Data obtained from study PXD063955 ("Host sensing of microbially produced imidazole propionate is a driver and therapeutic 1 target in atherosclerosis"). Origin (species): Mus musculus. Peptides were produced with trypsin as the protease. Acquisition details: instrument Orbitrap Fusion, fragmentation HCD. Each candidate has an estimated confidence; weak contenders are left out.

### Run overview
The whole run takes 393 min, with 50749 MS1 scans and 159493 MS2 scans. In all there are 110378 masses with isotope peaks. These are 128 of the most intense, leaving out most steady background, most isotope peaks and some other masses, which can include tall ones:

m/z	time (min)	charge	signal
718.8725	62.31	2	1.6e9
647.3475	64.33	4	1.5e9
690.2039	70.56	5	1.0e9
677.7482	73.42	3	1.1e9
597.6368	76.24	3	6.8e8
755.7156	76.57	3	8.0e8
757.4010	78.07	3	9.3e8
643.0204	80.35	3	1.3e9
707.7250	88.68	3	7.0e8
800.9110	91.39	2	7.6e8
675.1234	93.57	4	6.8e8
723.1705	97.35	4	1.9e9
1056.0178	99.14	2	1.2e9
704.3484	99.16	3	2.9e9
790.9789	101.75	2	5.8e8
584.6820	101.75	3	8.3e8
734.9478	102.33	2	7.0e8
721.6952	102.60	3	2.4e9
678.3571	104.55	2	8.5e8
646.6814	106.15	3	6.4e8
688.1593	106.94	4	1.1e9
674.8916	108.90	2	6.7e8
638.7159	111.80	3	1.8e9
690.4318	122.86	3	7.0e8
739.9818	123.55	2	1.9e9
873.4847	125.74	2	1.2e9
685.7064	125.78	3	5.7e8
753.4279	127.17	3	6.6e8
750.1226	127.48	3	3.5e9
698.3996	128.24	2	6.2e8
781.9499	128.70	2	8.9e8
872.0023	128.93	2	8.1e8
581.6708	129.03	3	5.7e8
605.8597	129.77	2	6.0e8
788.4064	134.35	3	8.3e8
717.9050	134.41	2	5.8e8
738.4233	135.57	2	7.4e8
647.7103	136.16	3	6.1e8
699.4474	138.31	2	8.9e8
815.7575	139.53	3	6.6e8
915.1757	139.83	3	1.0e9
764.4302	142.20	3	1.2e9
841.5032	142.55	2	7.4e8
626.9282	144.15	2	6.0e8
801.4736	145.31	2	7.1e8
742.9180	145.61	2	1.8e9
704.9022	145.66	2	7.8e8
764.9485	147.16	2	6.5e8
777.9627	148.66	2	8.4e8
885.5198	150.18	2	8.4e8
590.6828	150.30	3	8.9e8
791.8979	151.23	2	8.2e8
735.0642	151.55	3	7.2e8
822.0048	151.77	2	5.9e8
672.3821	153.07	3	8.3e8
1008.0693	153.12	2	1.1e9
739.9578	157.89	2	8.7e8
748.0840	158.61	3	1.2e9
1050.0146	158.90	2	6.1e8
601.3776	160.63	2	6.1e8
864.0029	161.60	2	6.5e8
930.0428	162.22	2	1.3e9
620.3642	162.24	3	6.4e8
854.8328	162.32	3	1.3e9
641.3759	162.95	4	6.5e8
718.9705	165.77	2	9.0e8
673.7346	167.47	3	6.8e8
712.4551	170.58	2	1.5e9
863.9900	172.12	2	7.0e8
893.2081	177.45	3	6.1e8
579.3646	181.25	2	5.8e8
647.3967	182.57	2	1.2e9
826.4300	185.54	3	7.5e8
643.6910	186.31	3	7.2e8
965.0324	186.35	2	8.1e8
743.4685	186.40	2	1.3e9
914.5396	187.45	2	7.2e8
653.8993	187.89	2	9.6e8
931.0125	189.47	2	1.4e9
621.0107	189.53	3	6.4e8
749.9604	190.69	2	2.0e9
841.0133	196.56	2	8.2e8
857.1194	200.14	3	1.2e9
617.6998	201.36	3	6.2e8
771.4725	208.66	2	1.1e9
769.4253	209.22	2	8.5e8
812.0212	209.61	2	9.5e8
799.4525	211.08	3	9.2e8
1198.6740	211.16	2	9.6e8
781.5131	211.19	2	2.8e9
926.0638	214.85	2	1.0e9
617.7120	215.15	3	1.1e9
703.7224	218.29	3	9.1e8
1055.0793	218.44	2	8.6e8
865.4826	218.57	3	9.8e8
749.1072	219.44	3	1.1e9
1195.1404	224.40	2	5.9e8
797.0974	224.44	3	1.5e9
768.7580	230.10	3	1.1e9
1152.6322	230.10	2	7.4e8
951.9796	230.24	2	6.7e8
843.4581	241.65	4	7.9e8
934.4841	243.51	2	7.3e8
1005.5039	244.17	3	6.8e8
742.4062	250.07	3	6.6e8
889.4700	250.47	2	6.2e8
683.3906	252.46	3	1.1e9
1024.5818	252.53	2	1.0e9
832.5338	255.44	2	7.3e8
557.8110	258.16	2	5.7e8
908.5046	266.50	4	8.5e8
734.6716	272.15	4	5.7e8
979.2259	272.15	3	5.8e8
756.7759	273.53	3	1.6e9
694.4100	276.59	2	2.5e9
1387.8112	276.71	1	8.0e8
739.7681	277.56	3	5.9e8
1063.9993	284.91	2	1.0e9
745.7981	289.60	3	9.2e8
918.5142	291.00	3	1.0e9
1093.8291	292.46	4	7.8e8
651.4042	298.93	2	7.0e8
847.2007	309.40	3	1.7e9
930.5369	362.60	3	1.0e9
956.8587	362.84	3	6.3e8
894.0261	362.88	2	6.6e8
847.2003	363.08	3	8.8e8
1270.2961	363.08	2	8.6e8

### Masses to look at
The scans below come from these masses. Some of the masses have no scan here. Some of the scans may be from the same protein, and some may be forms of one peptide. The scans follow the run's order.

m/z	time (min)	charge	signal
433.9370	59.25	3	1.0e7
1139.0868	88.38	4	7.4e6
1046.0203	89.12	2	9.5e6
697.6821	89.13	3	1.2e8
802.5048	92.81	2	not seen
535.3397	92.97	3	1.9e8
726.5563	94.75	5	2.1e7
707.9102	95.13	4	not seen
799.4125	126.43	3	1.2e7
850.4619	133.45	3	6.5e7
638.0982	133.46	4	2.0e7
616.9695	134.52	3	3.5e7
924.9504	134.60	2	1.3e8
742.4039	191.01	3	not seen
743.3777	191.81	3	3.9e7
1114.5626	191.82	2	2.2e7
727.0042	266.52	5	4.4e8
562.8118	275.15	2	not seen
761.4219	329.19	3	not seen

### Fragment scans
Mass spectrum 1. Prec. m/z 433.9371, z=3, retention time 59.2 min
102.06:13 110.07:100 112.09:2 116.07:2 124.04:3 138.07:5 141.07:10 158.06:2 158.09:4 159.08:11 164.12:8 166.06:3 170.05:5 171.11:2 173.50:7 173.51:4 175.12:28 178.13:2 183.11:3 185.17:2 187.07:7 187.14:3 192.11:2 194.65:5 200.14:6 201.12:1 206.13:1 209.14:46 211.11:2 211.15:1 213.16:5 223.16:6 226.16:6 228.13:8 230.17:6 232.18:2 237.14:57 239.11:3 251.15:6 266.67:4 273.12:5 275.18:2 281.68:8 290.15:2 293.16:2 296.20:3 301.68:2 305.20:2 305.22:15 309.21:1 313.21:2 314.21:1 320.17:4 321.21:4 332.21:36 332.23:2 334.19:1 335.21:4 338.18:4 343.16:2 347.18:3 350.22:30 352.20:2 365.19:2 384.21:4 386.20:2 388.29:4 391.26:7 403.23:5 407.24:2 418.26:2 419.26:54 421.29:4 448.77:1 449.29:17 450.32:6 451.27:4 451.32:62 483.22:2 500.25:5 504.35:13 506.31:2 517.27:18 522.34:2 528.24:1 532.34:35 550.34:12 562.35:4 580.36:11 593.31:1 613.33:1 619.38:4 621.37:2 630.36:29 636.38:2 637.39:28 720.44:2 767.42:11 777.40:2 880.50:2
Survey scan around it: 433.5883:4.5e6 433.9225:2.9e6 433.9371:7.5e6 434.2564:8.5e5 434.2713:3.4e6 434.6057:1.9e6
Peaks accounted for:
102.06 → immonium E
110.07 → immonium H
159.08 → int GE-CO
171.11 → int LG
183.11 → int VT-H2O
185.17 → int VL-CO
187.07 → int GE
201.12 → int VT
209.14 → a2
213.16 → int VL
226.16 → y1^2
237.14 → b2
266.67 → b5-H2O^2
281.68 → y2-H2O^2
296.20 → int LVT-H2O
305.22 → intact tag
314.21 → int LVT
350.22 → b3
421.29 → a4
449.29 → b4
451.32 → y1
522.34 → a5
532.34 → y7^2
550.34 → b5
562.35 → y2-H2O
580.36 → y2
619.38 → y3-H2O
637.39 → y3
720.44 → b7
Sequences that fit: {"HVLVTLGEK[+304.2071]": 0.99}
From: Myosin light polypeptide 6 (Myl6, Q60605)

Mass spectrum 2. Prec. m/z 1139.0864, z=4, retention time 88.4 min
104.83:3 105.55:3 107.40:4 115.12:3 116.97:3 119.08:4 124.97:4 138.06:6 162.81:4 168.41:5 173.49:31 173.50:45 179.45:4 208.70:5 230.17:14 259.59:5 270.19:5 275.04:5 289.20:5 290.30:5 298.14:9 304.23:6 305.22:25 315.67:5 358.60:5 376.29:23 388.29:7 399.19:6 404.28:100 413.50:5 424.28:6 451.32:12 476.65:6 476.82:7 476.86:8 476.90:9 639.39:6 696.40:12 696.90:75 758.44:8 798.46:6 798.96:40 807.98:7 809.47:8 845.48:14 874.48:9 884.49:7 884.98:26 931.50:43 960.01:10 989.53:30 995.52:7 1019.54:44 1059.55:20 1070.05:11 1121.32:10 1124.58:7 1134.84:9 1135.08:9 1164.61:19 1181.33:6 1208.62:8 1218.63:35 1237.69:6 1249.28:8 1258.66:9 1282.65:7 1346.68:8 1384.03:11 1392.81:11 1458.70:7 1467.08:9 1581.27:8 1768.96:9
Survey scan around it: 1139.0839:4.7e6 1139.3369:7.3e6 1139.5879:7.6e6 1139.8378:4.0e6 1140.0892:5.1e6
Peaks accounted for:
298.14 → int PAE
305.22 → intact tag
376.29 → a1
399.19 → int PEAT
404.28 → b1
451.32 → y1
639.39 → b6^2
696.90 → b7^2
758.44 → b4
798.96 → y8^2
809.47 → y4
845.48 → b5
884.98 → y10^2
931.50 → b12^2
960.01 → b13^2
989.53 → int PQESK[+304.2071]D
995.52 → b14^2
1019.54 → y13^2
1059.55 → b15^2
1070.05 → y14^2
1134.84 → precursor-NH3^4
1164.61 → y7
1218.63 → y17^2
1258.66 → b19^2
1282.65 → y18^2
1346.68 → y20^2
1384.03 → y31^3
1392.81 → b7
1581.27 → y25^2
1768.96 → y10
Sequences that fit: {"[+304.2071]-VPQESK[+304.2071]DPAEGN[+0.9840]GAQPEATPGDGDK[+304.2071]PEETQEK[+304.2071]": 0.85}
From: Neutral alpha-glucosidase AB (Ganab, Q8BHN3)

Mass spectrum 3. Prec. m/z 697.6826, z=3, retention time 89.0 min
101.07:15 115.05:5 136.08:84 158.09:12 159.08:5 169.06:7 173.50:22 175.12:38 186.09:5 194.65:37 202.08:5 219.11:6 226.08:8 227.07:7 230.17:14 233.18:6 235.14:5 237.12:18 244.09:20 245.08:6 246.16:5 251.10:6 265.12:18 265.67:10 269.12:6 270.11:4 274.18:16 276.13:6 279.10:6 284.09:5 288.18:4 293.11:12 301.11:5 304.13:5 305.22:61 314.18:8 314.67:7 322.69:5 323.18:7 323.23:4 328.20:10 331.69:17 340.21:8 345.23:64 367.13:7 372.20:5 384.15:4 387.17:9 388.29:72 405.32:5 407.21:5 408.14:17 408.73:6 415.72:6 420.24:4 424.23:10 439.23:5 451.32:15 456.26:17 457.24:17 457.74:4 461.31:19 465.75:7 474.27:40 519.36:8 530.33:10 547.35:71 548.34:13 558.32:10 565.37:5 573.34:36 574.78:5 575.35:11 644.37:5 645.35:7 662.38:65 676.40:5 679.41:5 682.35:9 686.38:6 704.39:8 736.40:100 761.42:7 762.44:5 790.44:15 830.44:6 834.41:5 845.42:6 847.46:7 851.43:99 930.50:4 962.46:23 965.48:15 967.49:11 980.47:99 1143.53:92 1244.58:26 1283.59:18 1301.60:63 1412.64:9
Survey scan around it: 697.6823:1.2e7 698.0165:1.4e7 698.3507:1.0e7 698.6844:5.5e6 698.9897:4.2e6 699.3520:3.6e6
Peaks accounted for:
101.07 → immonium Q
136.08 → immonium Y
158.09 → y1-NH3
159.08 → int GT
175.12 → y1
186.09 → int QG
227.07 → int ED-H2O
237.12 → int TY-CO
244.09 → int DQ
245.08 → int ED
251.10 → int DY-CO
265.12 → int TY
265.67 → b2-NH3^2
274.18 → b2^2
279.10 → int DY
293.11 → int YE
301.11 → int DQG
305.22 → intact tag
322.69 → b3-H2O^2
323.18 → b3-NH3^2
328.20 → y3-NH3
331.69 → b3^2
345.23 → y3
408.14 → int YED
415.72 → b5-NH3^2
424.23 → b5^2
456.26 → y4-H2O
457.24 → y4-NH3
465.75 → b6-H2O^2
474.27 → y4
519.36 → a2
530.33 → b2-NH3
547.35 → b2
573.34 → y5
644.37 → b3-H2O
645.35 → b3-NH3
662.38 → b3
676.40 → int K[+304.2071]DQ
736.40 → y6
762.44 → a4
790.44 → b4
830.44 → b5-NH3
834.41 → y7-NH3
847.46 → b5
851.43 → y7
930.50 → b6-H2O
962.46 → y8-H2O
980.47 → y8
1143.53 → y9
1244.58 → y10
1283.59 → y11-H2O
1301.60 → y11
1412.64 → y12-NH3
Sequences that fit: {"NK[+304.2071]DQGTYEDYVEGLR": 0.99}
From: Myosin light polypeptide 6 (Myl6, Q60605)

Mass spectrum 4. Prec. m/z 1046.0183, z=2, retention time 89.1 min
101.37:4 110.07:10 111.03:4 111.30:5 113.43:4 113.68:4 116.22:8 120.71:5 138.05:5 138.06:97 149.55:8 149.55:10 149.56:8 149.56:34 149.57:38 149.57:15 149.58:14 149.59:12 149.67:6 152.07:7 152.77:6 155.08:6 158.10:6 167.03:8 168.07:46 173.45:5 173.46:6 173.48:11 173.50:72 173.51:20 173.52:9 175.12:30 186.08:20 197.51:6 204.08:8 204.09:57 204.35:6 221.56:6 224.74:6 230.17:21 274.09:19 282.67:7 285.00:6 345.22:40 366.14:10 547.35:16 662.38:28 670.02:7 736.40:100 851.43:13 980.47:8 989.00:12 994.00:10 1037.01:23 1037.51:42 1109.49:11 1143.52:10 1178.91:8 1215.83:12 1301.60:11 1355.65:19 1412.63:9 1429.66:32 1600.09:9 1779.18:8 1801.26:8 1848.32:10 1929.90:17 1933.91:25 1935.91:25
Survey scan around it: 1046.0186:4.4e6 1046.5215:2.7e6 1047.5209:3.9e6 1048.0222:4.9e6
Same neutral mass as scan 3, in a different charge state and at about the same time. Recurring here: that scan's b3, y1, y3, y6, y7, y8, y9 and y11.
Peaks accounted for:
175.12 → y1
345.22 → y3
547.35 → b2
662.38 → b3
736.40 → y6
851.43 → y7
980.47 → y8
989.00 → y14^2
1037.01 → precursor-H2O^2
1037.51 → precursor-NH3^2
1143.52 → y9
1301.60 → y11
1355.65 → b9
1412.63 → y12-NH3
1429.66 → y12
Sequences that fit: {"NK[+304.2071]DQGTYEDYVEGLR": 0.99}
From: Myosin light polypeptide 6 (Myl6, Q60605)

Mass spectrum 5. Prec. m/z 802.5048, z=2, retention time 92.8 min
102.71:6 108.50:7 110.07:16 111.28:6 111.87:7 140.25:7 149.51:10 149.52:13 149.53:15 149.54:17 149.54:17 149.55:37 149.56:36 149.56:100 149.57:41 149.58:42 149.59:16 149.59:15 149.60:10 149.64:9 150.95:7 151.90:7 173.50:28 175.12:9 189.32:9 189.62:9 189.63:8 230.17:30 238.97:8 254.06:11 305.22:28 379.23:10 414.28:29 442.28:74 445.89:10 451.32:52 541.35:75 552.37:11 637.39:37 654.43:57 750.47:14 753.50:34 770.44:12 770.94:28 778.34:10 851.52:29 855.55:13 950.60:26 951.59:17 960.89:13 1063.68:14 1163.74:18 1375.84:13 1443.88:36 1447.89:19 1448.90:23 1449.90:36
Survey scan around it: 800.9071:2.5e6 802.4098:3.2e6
Relative to scan 1, the neutral mass is about 304.21 Da heavier. Shared peaks include that scan's y1 and y3. Moved by the same mass: scan 1's b2 to 541.35, b3 to 654.43, b4 to 753.50.
Peaks accounted for:
110.07 → immonium H
305.22 → intact tag
414.28 → a1
442.28 → b1
451.32 → y1
541.35 → b2
637.39 → y3
654.43 → b3
750.47 → y4
753.50 → b4
851.52 → y5
1063.68 → y7
Sequences that fit: {"[+304.2071]-HVLVTLGEK[+304.2071]": 0.99}
From: Myosin light polypeptide 6 (Myl6, Q60605)

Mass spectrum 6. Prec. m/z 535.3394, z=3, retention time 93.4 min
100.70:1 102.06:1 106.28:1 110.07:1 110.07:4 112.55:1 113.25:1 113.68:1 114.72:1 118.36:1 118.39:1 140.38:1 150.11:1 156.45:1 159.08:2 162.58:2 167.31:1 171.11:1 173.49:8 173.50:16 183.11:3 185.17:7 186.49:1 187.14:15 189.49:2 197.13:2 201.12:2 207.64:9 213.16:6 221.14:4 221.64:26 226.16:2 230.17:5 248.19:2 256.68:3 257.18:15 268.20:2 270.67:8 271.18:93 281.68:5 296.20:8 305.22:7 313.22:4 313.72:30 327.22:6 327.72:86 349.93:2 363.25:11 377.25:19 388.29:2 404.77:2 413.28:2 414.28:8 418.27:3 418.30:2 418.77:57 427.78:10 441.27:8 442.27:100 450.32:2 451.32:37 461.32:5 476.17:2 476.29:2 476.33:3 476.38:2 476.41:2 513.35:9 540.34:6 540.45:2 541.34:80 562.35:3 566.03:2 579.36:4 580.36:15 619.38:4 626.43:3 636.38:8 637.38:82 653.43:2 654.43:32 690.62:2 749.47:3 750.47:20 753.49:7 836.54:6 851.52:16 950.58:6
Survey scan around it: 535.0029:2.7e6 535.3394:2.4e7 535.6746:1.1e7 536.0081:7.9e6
The same neutral mass as scan 5, in a different charge state. Recurring here: that scan's b1, b2, b3, b4, y1, y3, y4 and y5.
Peaks accounted for:
102.06 → immonium E
110.07 → immonium H
171.11 → int LG
183.11 → int VT-H2O
185.17 → int VL-CO
201.12 → int VT
213.16 → int VL
221.64 → b1^2
226.16 → y1^2
271.18 → b2^2
281.68 → y2-H2O^2
305.22 → intact tag
327.72 → b3^2
377.25 → b4^2
413.28 → int VLVT
414.28 → a1
418.77 → b5-H2O^2
427.78 → b5^2
442.27 → b1
451.32 → y1
513.35 → a2
541.34 → b2
562.35 → y2-H2O
580.36 → y2
619.38 → y3-H2O
626.43 → a3
637.38 → y3
654.43 → b3
750.47 → y4
753.49 → b4
836.54 → b5-H2O
851.52 → y5
950.58 → y6
Sequences that fit: {"[+304.2071]-HVLVTLGEK[+304.2071]": 0.99}
From: Myosin light polypeptide 6 (Myl6, Q60605)

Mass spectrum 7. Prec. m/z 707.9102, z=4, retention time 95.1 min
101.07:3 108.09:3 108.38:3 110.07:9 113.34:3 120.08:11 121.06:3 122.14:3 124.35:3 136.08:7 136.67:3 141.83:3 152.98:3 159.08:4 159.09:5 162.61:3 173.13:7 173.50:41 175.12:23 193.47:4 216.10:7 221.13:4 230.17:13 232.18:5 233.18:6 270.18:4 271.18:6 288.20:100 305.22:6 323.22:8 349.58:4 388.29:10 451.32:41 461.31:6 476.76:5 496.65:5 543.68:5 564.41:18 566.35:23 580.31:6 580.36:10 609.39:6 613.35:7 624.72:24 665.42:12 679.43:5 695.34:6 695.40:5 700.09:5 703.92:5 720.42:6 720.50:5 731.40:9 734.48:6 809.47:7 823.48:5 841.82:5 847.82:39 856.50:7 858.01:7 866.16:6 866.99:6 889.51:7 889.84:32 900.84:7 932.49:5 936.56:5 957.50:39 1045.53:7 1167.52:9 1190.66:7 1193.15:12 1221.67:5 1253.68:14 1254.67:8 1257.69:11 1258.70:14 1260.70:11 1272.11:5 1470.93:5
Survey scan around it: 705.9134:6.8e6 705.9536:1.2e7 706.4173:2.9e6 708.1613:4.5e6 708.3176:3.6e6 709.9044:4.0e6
Peaks accounted for:
101.07 → immonium Q
175.12 → y1
271.18 → y2-NH3
288.20 → y2
305.22 → intact tag
613.35 → b5^2
624.72 → b8^3
695.40 → y9^2
720.42 → b7^2
731.40 → y6
809.47 → b13^3
847.82 → b14^3
866.99 → y12^2
936.56 → b8^2
957.50 → y8
Sequences that fit: {"[+304.2071]-TK[+304.2071]EEETLK[+304.2071]PESQLDLR": 0.99}
From: Poly [ADP-ribose] polymerase 2 (Parp2, O88554)

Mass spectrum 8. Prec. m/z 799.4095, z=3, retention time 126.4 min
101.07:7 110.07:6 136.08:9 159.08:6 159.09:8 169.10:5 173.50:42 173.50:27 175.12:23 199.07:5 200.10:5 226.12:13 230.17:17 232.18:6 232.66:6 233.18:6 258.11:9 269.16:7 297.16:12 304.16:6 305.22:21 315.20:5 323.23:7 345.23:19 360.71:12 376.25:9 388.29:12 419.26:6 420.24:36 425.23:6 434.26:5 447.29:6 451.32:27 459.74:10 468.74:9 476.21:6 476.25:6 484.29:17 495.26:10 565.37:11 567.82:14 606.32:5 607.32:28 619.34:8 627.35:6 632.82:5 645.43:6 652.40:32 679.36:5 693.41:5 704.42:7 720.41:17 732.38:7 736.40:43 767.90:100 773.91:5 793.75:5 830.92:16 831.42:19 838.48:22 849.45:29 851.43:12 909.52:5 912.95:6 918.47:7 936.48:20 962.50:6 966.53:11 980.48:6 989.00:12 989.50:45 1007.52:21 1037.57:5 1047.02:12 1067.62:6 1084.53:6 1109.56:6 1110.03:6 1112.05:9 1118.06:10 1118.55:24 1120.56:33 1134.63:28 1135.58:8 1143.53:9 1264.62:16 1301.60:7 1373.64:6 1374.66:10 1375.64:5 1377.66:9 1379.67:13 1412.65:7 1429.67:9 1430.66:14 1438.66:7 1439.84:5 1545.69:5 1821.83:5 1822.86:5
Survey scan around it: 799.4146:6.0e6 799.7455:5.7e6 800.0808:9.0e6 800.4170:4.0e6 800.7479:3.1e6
Against scan 3, the neutral mass is about 305.18 Da heavier. The peaks in common include that scan's y1, y3, y6, y7, y8, y9 and y11. Moved by the same mass, divided by the ion's charge: that scan's b3^2 to 484.29.
Peaks accounted for:
101.07 → immonium Q
136.08 → immonium Y
175.12 → y1
305.22 → intact tag
345.23 → y3
420.24 → b1
484.29 → b3^2
627.35 → b6^2
736.40 → y6
793.75 → precursor-NH3^3
830.92 → b9^2
831.42 → b9^2 M+1
851.43 → y7
980.48 → y8
989.00 → y14^2
1143.53 → y9
1301.60 → y11
1429.67 → y12
1430.66 → y12 M+1
Sequences that fit: {"[+304.2071]-N[+0.9840]K[+304.2071]DQGTYEDYVEGLR": 0.99}
From: Myosin light polypeptide 6 (Myl6, Q60605)

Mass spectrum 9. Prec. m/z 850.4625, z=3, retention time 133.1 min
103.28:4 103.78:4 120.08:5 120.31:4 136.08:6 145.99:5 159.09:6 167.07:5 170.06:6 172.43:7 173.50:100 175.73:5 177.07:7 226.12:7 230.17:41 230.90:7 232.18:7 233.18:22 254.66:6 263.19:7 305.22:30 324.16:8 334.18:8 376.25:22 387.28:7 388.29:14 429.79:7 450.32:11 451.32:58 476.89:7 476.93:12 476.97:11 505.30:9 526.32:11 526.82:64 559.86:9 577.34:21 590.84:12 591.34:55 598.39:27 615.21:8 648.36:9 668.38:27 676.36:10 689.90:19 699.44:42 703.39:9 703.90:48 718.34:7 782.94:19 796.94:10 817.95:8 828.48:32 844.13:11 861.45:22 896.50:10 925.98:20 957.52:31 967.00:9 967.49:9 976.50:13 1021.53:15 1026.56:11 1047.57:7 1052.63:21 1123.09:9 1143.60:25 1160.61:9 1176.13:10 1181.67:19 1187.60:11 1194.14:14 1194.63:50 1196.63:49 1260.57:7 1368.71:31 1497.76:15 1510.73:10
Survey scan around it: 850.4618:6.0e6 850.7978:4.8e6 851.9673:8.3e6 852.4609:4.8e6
Peaks accounted for:
120.08 → immonium F
159.09 → immonium W
226.12 → int PGA
305.22 → intact tag
376.25 → b1
451.32 → y1
505.30 → b2
526.82 → b4^2
591.34 → b5^2
598.39 → y2
668.38 → b7^2
699.44 → y3
703.90 → b8^2
796.94 → b9^2
828.48 → y4
861.45 → b10^2
925.98 → b11^2
957.52 → y5
976.50 → b12^2
1052.63 → b4
1143.60 → y6
1181.67 → b5
1196.63 → y7-H2O
1368.71 → y9
1497.76 → y10
Sequences that fit: {"[+304.2071]-AEK[+304.2071]DEPGAWEETFK[+304.2071]": 0.99}
From: Neutral alpha-glucosidase AB (Ganab, Q8BHN3)

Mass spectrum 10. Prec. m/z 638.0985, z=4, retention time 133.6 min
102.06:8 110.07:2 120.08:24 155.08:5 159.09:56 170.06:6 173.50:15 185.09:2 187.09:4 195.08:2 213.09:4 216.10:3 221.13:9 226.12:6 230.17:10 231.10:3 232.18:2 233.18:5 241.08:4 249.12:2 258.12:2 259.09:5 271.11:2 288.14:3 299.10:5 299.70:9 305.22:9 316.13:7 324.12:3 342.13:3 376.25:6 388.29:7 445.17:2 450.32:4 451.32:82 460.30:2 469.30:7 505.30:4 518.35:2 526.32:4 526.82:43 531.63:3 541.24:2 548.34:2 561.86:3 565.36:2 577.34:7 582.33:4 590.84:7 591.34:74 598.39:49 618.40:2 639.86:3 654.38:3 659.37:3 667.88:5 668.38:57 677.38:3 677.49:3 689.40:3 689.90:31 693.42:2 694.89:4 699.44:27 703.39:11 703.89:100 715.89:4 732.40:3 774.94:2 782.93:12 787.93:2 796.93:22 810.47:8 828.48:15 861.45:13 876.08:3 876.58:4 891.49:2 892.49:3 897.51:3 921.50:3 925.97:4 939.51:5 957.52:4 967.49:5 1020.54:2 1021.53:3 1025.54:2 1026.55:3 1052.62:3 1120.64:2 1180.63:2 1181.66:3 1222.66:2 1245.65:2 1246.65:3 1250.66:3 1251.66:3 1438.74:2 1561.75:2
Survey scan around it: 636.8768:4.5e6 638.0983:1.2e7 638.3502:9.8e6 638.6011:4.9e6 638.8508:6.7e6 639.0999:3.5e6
Same neutral mass as scan 9, in a different charge state and at about the same time. Recurring here: scan 9's b9^2, b10^2, b11^2, y1, y2, y3, y4 and y5.
Peaks accounted for:
102.06 → immonium E
120.08 → immonium F
155.08 → int PG
159.09 → immonium W
213.09 → int ET-H2O
221.13 → int TF-CO
226.12 → int PGA
231.10 → int ET
241.08 → int EE-H2O
249.12 → int TF
258.12 → int AW
259.09 → int EE
288.14 → int WE-CO
299.70 → y2^2
305.22 → intact tag
316.13 → int WE
324.12 → int DEP-H2O
342.13 → int DEP
376.25 → b1
445.17 → int WEE
451.32 → y1
460.30 → b3-H2O^2
469.30 → b3^2
505.30 → b2
526.82 → b4^2
541.24 → int PGAWE
548.34 → int K[+304.2071]D
582.33 → b5-H2O^2
591.34 → b5^2
598.39 → y2
639.86 → b6^2
659.37 → b7-H2O^2
668.38 → b7^2
677.38 → int EK[+304.2071]D
694.89 → b8-H2O^2
699.44 → y3
703.89 → b8^2
787.93 → b9-H2O^2
796.93 → b9^2
810.47 → y4-H2O
828.48 → y4
861.45 → b10^2
925.97 → b11^2
939.51 → y5-H2O
957.52 → y5
967.49 → b12-H2O^2
1052.62 → b4
Sequences that fit: {"[+304.2071]-AEK[+304.2071]DEPGAWEETFK[+304.2071]": 0.99}
From: Neutral alpha-glucosidase AB (Ganab, Q8BHN3)

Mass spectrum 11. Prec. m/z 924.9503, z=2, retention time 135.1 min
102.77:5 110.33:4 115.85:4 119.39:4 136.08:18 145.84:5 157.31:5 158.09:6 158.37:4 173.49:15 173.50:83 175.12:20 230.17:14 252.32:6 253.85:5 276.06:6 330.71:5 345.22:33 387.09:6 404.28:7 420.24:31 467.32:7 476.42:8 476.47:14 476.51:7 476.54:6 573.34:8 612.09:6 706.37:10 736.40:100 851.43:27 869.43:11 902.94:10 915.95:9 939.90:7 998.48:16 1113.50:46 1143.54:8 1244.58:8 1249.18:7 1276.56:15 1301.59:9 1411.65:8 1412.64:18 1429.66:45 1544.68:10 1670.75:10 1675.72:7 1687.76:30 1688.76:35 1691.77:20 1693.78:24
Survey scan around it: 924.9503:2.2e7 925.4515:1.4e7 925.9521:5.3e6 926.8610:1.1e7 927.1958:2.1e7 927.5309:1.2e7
Compared with scan 4, the neutral mass is about 242.14 Da lighter. Shared peaks include scan 4's y1, y3, y6, y7, y9, y11 and y12. Shifted by that mass: that scan's b3 to 420.24 (b1 here), b9 to 1113.50 (b7 here).
Peaks accounted for:
136.08 → immonium Y
158.09 → y1-NH3
175.12 → y1
345.22 → y3
420.24 → b1
573.34 → y5
706.37 → b4
736.40 → y6
851.43 → y7
869.43 → b5
915.95 → precursor-H2O^2
998.48 → b6
1113.50 → b7
1143.54 → y9
1244.58 → y10
1276.56 → b8
1301.59 → y11
1411.65 → y12-H2O
1412.64 → y12-NH3
1429.66 → y12
1544.68 → b11-NH3
Sequences that fit: {"[+304.2071]-DQGTYEDYVEGLR": 0.99}
From: Myosin light polypeptide 6 (Myl6, Q60605)

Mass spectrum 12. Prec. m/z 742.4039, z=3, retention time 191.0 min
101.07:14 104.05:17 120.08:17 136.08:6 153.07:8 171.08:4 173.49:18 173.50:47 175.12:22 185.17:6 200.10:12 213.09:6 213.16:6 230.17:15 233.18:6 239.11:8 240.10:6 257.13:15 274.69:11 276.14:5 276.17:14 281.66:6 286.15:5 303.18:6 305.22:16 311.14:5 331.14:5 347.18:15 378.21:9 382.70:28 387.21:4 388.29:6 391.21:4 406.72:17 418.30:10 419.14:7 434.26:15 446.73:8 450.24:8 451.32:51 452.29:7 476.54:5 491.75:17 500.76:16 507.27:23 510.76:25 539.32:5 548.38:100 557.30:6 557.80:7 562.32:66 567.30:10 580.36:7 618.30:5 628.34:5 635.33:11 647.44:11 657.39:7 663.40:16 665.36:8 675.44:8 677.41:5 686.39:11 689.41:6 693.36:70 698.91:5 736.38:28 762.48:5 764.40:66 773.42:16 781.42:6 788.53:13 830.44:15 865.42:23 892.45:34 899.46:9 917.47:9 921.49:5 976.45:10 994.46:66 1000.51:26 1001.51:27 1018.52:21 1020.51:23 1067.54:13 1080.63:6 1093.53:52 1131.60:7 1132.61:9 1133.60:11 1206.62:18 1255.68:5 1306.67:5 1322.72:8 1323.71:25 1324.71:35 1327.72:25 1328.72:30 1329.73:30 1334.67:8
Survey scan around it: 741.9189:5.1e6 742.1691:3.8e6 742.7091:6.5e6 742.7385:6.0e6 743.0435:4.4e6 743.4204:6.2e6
Peaks accounted for:
120.08 → immonium F
274.69 → y2^2
305.22 → intact tag
451.32 → y1
452.29 → b1
539.32 → b2
548.38 → y2
663.40 → y3
686.39 → b3
773.42 → b4
830.44 → b5
899.46 → b6-H2O
917.47 → b6
1000.51 → b7-H2O
1001.51 → b7-H2O M+1
1018.52 → b7
1131.60 → b8
1132.61 → b8 M+1
Sequences that fit: {"[+304.2071]-FSFSGSTLVSSSADPK[+304.2071]": 0.99}
From: Neutral alpha-glucosidase AB (Ganab, Q8BHN3)
Further peaks fit a co-eluting peptide: [+304.2071]-EQMAQQLVEETQGFQR/3 at m/z 742.71, with y1 175.12, y2 303.18, y4 507.27, b2 562.32, y5 635.33, b3 693.36, y6 736.38, b4 764.40, y7 865.42, b5 892.45, y8 994.46, b6 1020.51, y9 1093.53, b7 1133.60, y10 1206.62, y11 1334.67

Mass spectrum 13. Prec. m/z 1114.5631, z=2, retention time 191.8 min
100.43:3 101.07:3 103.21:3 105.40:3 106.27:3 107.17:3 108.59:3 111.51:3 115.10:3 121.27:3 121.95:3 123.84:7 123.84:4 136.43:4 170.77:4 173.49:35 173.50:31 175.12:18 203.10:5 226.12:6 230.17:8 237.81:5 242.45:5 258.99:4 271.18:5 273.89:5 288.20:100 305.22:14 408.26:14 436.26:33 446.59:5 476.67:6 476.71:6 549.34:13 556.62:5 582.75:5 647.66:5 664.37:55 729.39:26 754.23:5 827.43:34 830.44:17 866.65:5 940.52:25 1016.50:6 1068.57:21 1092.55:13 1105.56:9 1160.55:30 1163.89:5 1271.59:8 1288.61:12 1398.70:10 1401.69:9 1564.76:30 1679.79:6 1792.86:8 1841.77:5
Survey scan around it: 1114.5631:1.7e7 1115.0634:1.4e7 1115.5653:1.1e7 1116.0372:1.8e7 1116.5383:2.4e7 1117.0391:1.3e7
Peaks accounted for:
101.07 → immonium Q
175.12 → y1
226.12 → int PQ
271.18 → y2-NH3
288.20 → y2
305.22 → intact tag
408.26 → a1
436.26 → b1
549.34 → b2
664.37 → b3
729.39 → y6
827.43 → b4
830.44 → y7
940.52 → b5
1016.50 → y9
1068.57 → b6
1105.56 → precursor-H2O^2
1160.55 → y11
1271.59 → y12-NH3
1288.61 → y12
1398.70 → b10
1401.69 → y13
1564.76 → y14
1679.79 → y15
1792.86 → y16
Sequences that fit: {"[+304.2071]-MLDYLQGSGETPQTDIR": 0.99}
From: Neutral alpha-glucosidase AB (Ganab, Q8BHN3)

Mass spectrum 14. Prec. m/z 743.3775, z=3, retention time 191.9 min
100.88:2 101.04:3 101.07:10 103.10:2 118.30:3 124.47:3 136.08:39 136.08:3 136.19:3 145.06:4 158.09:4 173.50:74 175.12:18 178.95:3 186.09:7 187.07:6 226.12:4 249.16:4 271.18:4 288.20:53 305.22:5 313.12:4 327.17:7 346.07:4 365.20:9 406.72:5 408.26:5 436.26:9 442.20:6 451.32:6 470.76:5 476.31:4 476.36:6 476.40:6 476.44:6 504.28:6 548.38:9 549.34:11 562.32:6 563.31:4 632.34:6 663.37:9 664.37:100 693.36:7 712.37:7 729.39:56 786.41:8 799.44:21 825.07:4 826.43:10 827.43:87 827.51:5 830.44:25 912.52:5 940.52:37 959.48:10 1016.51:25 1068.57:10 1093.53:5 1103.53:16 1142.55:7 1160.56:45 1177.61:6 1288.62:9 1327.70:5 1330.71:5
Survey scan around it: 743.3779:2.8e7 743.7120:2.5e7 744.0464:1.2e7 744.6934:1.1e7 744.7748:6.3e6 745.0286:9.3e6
The same neutral mass as scan 13, at another charge and at about the same time. The peaks in common include scan 13's b6, y1, y2, y6, y7, y9, y11 and y12.
Peaks accounted for:
101.07 → immonium Q
136.08 → immonium Y
145.06 → int GS
158.09 → y1-NH3
175.12 → y1
186.09 → int QG
187.07 → int GE
226.12 → int PQ
271.18 → y2-NH3
288.20 → y2
305.22 → intact tag
327.17 → int TPQ
365.20 → y6^2
406.72 → y7-H2O^2
408.26 → a1
436.26 → b1
442.20 → int PQTD
504.28 → y4
549.34 → b2
632.34 → y5
664.37 → b3
712.37 → y6-NH3
729.39 → y6
799.44 → a4
827.43 → b4
830.44 → y7
940.52 → b5
959.48 → y8
1016.51 → y9
1068.57 → b6
1103.53 → y10
1142.55 → y11-H2O
1160.56 → y11
1288.62 → y12
Sequences that fit: {"[+304.2071]-MLDYLQGSGETPQTDIR": 0.99}
From: Neutral alpha-glucosidase AB (Ganab, Q8BHN3)

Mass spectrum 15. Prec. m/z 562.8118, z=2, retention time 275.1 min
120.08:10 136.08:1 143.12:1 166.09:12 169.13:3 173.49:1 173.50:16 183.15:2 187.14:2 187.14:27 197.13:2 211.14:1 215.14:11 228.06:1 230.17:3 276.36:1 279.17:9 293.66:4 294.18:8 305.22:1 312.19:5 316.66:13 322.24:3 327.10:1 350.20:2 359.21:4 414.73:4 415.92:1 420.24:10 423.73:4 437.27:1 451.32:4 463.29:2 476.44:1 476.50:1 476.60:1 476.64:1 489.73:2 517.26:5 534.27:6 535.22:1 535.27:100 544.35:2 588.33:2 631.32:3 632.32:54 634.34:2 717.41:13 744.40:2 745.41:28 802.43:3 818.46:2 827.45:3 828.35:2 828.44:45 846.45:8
Peaks accounted for:
120.08 → immonium F
166.09 → y1
183.15 → int PI-CO
187.14 → int IT-CO
197.13 → int IT-H2O
211.14 → int PI
215.14 → int IT
279.17 → y2
294.18 → int PIT-H2O
305.22 → intact tag
312.19 → int PIT
420.24 → b1
517.26 → b2-H2O
535.27 → b2
632.32 → b3
717.41 → a4
745.41 → b4
818.46 → a5
828.44 → b5-H2O
846.45 → b5
Sequences that fit: {"[+304.2071]-DDPITLF": 0.99}
From: Neutral alpha-glucosidase AB (Ganab, Q8BHN3)

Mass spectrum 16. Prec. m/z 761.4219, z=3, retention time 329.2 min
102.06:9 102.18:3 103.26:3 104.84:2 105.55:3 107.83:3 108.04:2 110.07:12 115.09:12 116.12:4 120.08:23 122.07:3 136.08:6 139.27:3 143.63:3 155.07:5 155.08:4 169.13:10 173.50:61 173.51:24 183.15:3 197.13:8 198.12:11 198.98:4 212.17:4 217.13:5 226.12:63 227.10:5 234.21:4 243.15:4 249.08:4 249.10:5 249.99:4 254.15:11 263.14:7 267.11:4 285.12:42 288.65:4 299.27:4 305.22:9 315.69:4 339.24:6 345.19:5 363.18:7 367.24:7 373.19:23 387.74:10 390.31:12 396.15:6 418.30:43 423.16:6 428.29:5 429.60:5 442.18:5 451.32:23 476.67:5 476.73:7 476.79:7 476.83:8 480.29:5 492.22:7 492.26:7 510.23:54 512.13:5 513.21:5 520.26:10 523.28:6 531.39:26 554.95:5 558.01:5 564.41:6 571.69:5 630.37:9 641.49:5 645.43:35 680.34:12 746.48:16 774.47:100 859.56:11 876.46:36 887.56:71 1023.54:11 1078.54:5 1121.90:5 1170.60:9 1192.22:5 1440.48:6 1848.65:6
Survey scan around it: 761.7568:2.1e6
Peaks accounted for:
102.06 → immonium E
110.07 → immonium H
120.08 → immonium F
169.13 → int PV-CO
197.13 → int PV
198.12 → int PQ-CO
226.12 → int PQ
254.15 → int PVG
267.11 → y2-H2O
285.12 → y2
305.22 → intact tag
363.18 → int PQH
367.24 → int PVGL
373.19 → int PQF
390.31 → a1
396.15 → y3-NH3
418.30 → b1
492.22 → y4-H2O
510.23 → y4
520.26 → int PQFF
531.39 → b2
645.43 → b3
680.34 → y6
746.48 → a4
774.47 → b4
859.56 → a5
876.46 → y8
887.56 → b5
1023.54 → y9
1170.60 → y10
Sequences that fit: {"[+304.2071]-IINELPQFFPVGLPQHE": 0.99}
From: Replication protein A 14 kDa subunit (Rpa3, Q9CQ71)

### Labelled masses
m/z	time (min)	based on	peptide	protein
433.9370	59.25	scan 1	HVLVTLGEK[+304.2071]	Myl6
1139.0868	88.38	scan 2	[+304.2071]-VPQESK[+304.2071]DPAEGN[+0.9840]GAQPEATPGDGDK[+304.2071]PEETQEK[+304.2071]	Ganab
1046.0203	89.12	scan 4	NK[+304.2071]DQGTYEDYVEGLR	Myl6
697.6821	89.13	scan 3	NK[+304.2071]DQGTYEDYVEGLR	Myl6
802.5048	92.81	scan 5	[+304.2071]-HVLVTLGEK[+304.2071]	Myl6
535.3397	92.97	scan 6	[+304.2071]-HVLVTLGEK[+304.2071]	Myl6
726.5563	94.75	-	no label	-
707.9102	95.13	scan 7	[+304.2071]-TK[+304.2071]EEETLK[+304.2071]PESQLDLR	Parp2
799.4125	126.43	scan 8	[+304.2071]-N[+0.9840]K[+304.2071]DQGTYEDYVEGLR	Myl6
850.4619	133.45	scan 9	[+304.2071]-AEK[+304.2071]DEPGAWEETFK[+304.2071]	Ganab
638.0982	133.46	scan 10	[+304.2071]-AEK[+304.2071]DEPGAWEETFK[+304.2071]	Ganab
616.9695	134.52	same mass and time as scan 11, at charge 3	[+304.2071]-DQGTYEDYVEGLR	Myl6
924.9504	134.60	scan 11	[+304.2071]-DQGTYEDYVEGLR	Myl6
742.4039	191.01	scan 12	[+304.2071]-FSFSGSTLVSSSADPK[+304.2071]	Ganab
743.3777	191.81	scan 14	[+304.2071]-MLDYLQGSGETPQTDIR	Ganab
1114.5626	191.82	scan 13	[+304.2071]-MLDYLQGSGETPQTDIR	Ganab
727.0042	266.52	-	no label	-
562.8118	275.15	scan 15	[+304.2071]-DDPITLF	Ganab
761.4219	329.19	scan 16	[+304.2071]-IINELPQFFPVGLPQHE	Rpa3

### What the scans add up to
- Scans 1, 3, 4, 5, 6, 8 and 11: 3 peptides of Myosin light polypeptide 6 (Myl6, Q60605). These scans cover residues 80-94 and 111-119 of its 151 residues.
- Scans 2, 9, 10, 12, 13, 14 and 15: 5 peptides of Neutral alpha-glucosidase AB (Ganab, Q8BHN3). These scans cover residues 186-231, 338-354, 825-831 and 865-880 of its 944 residues.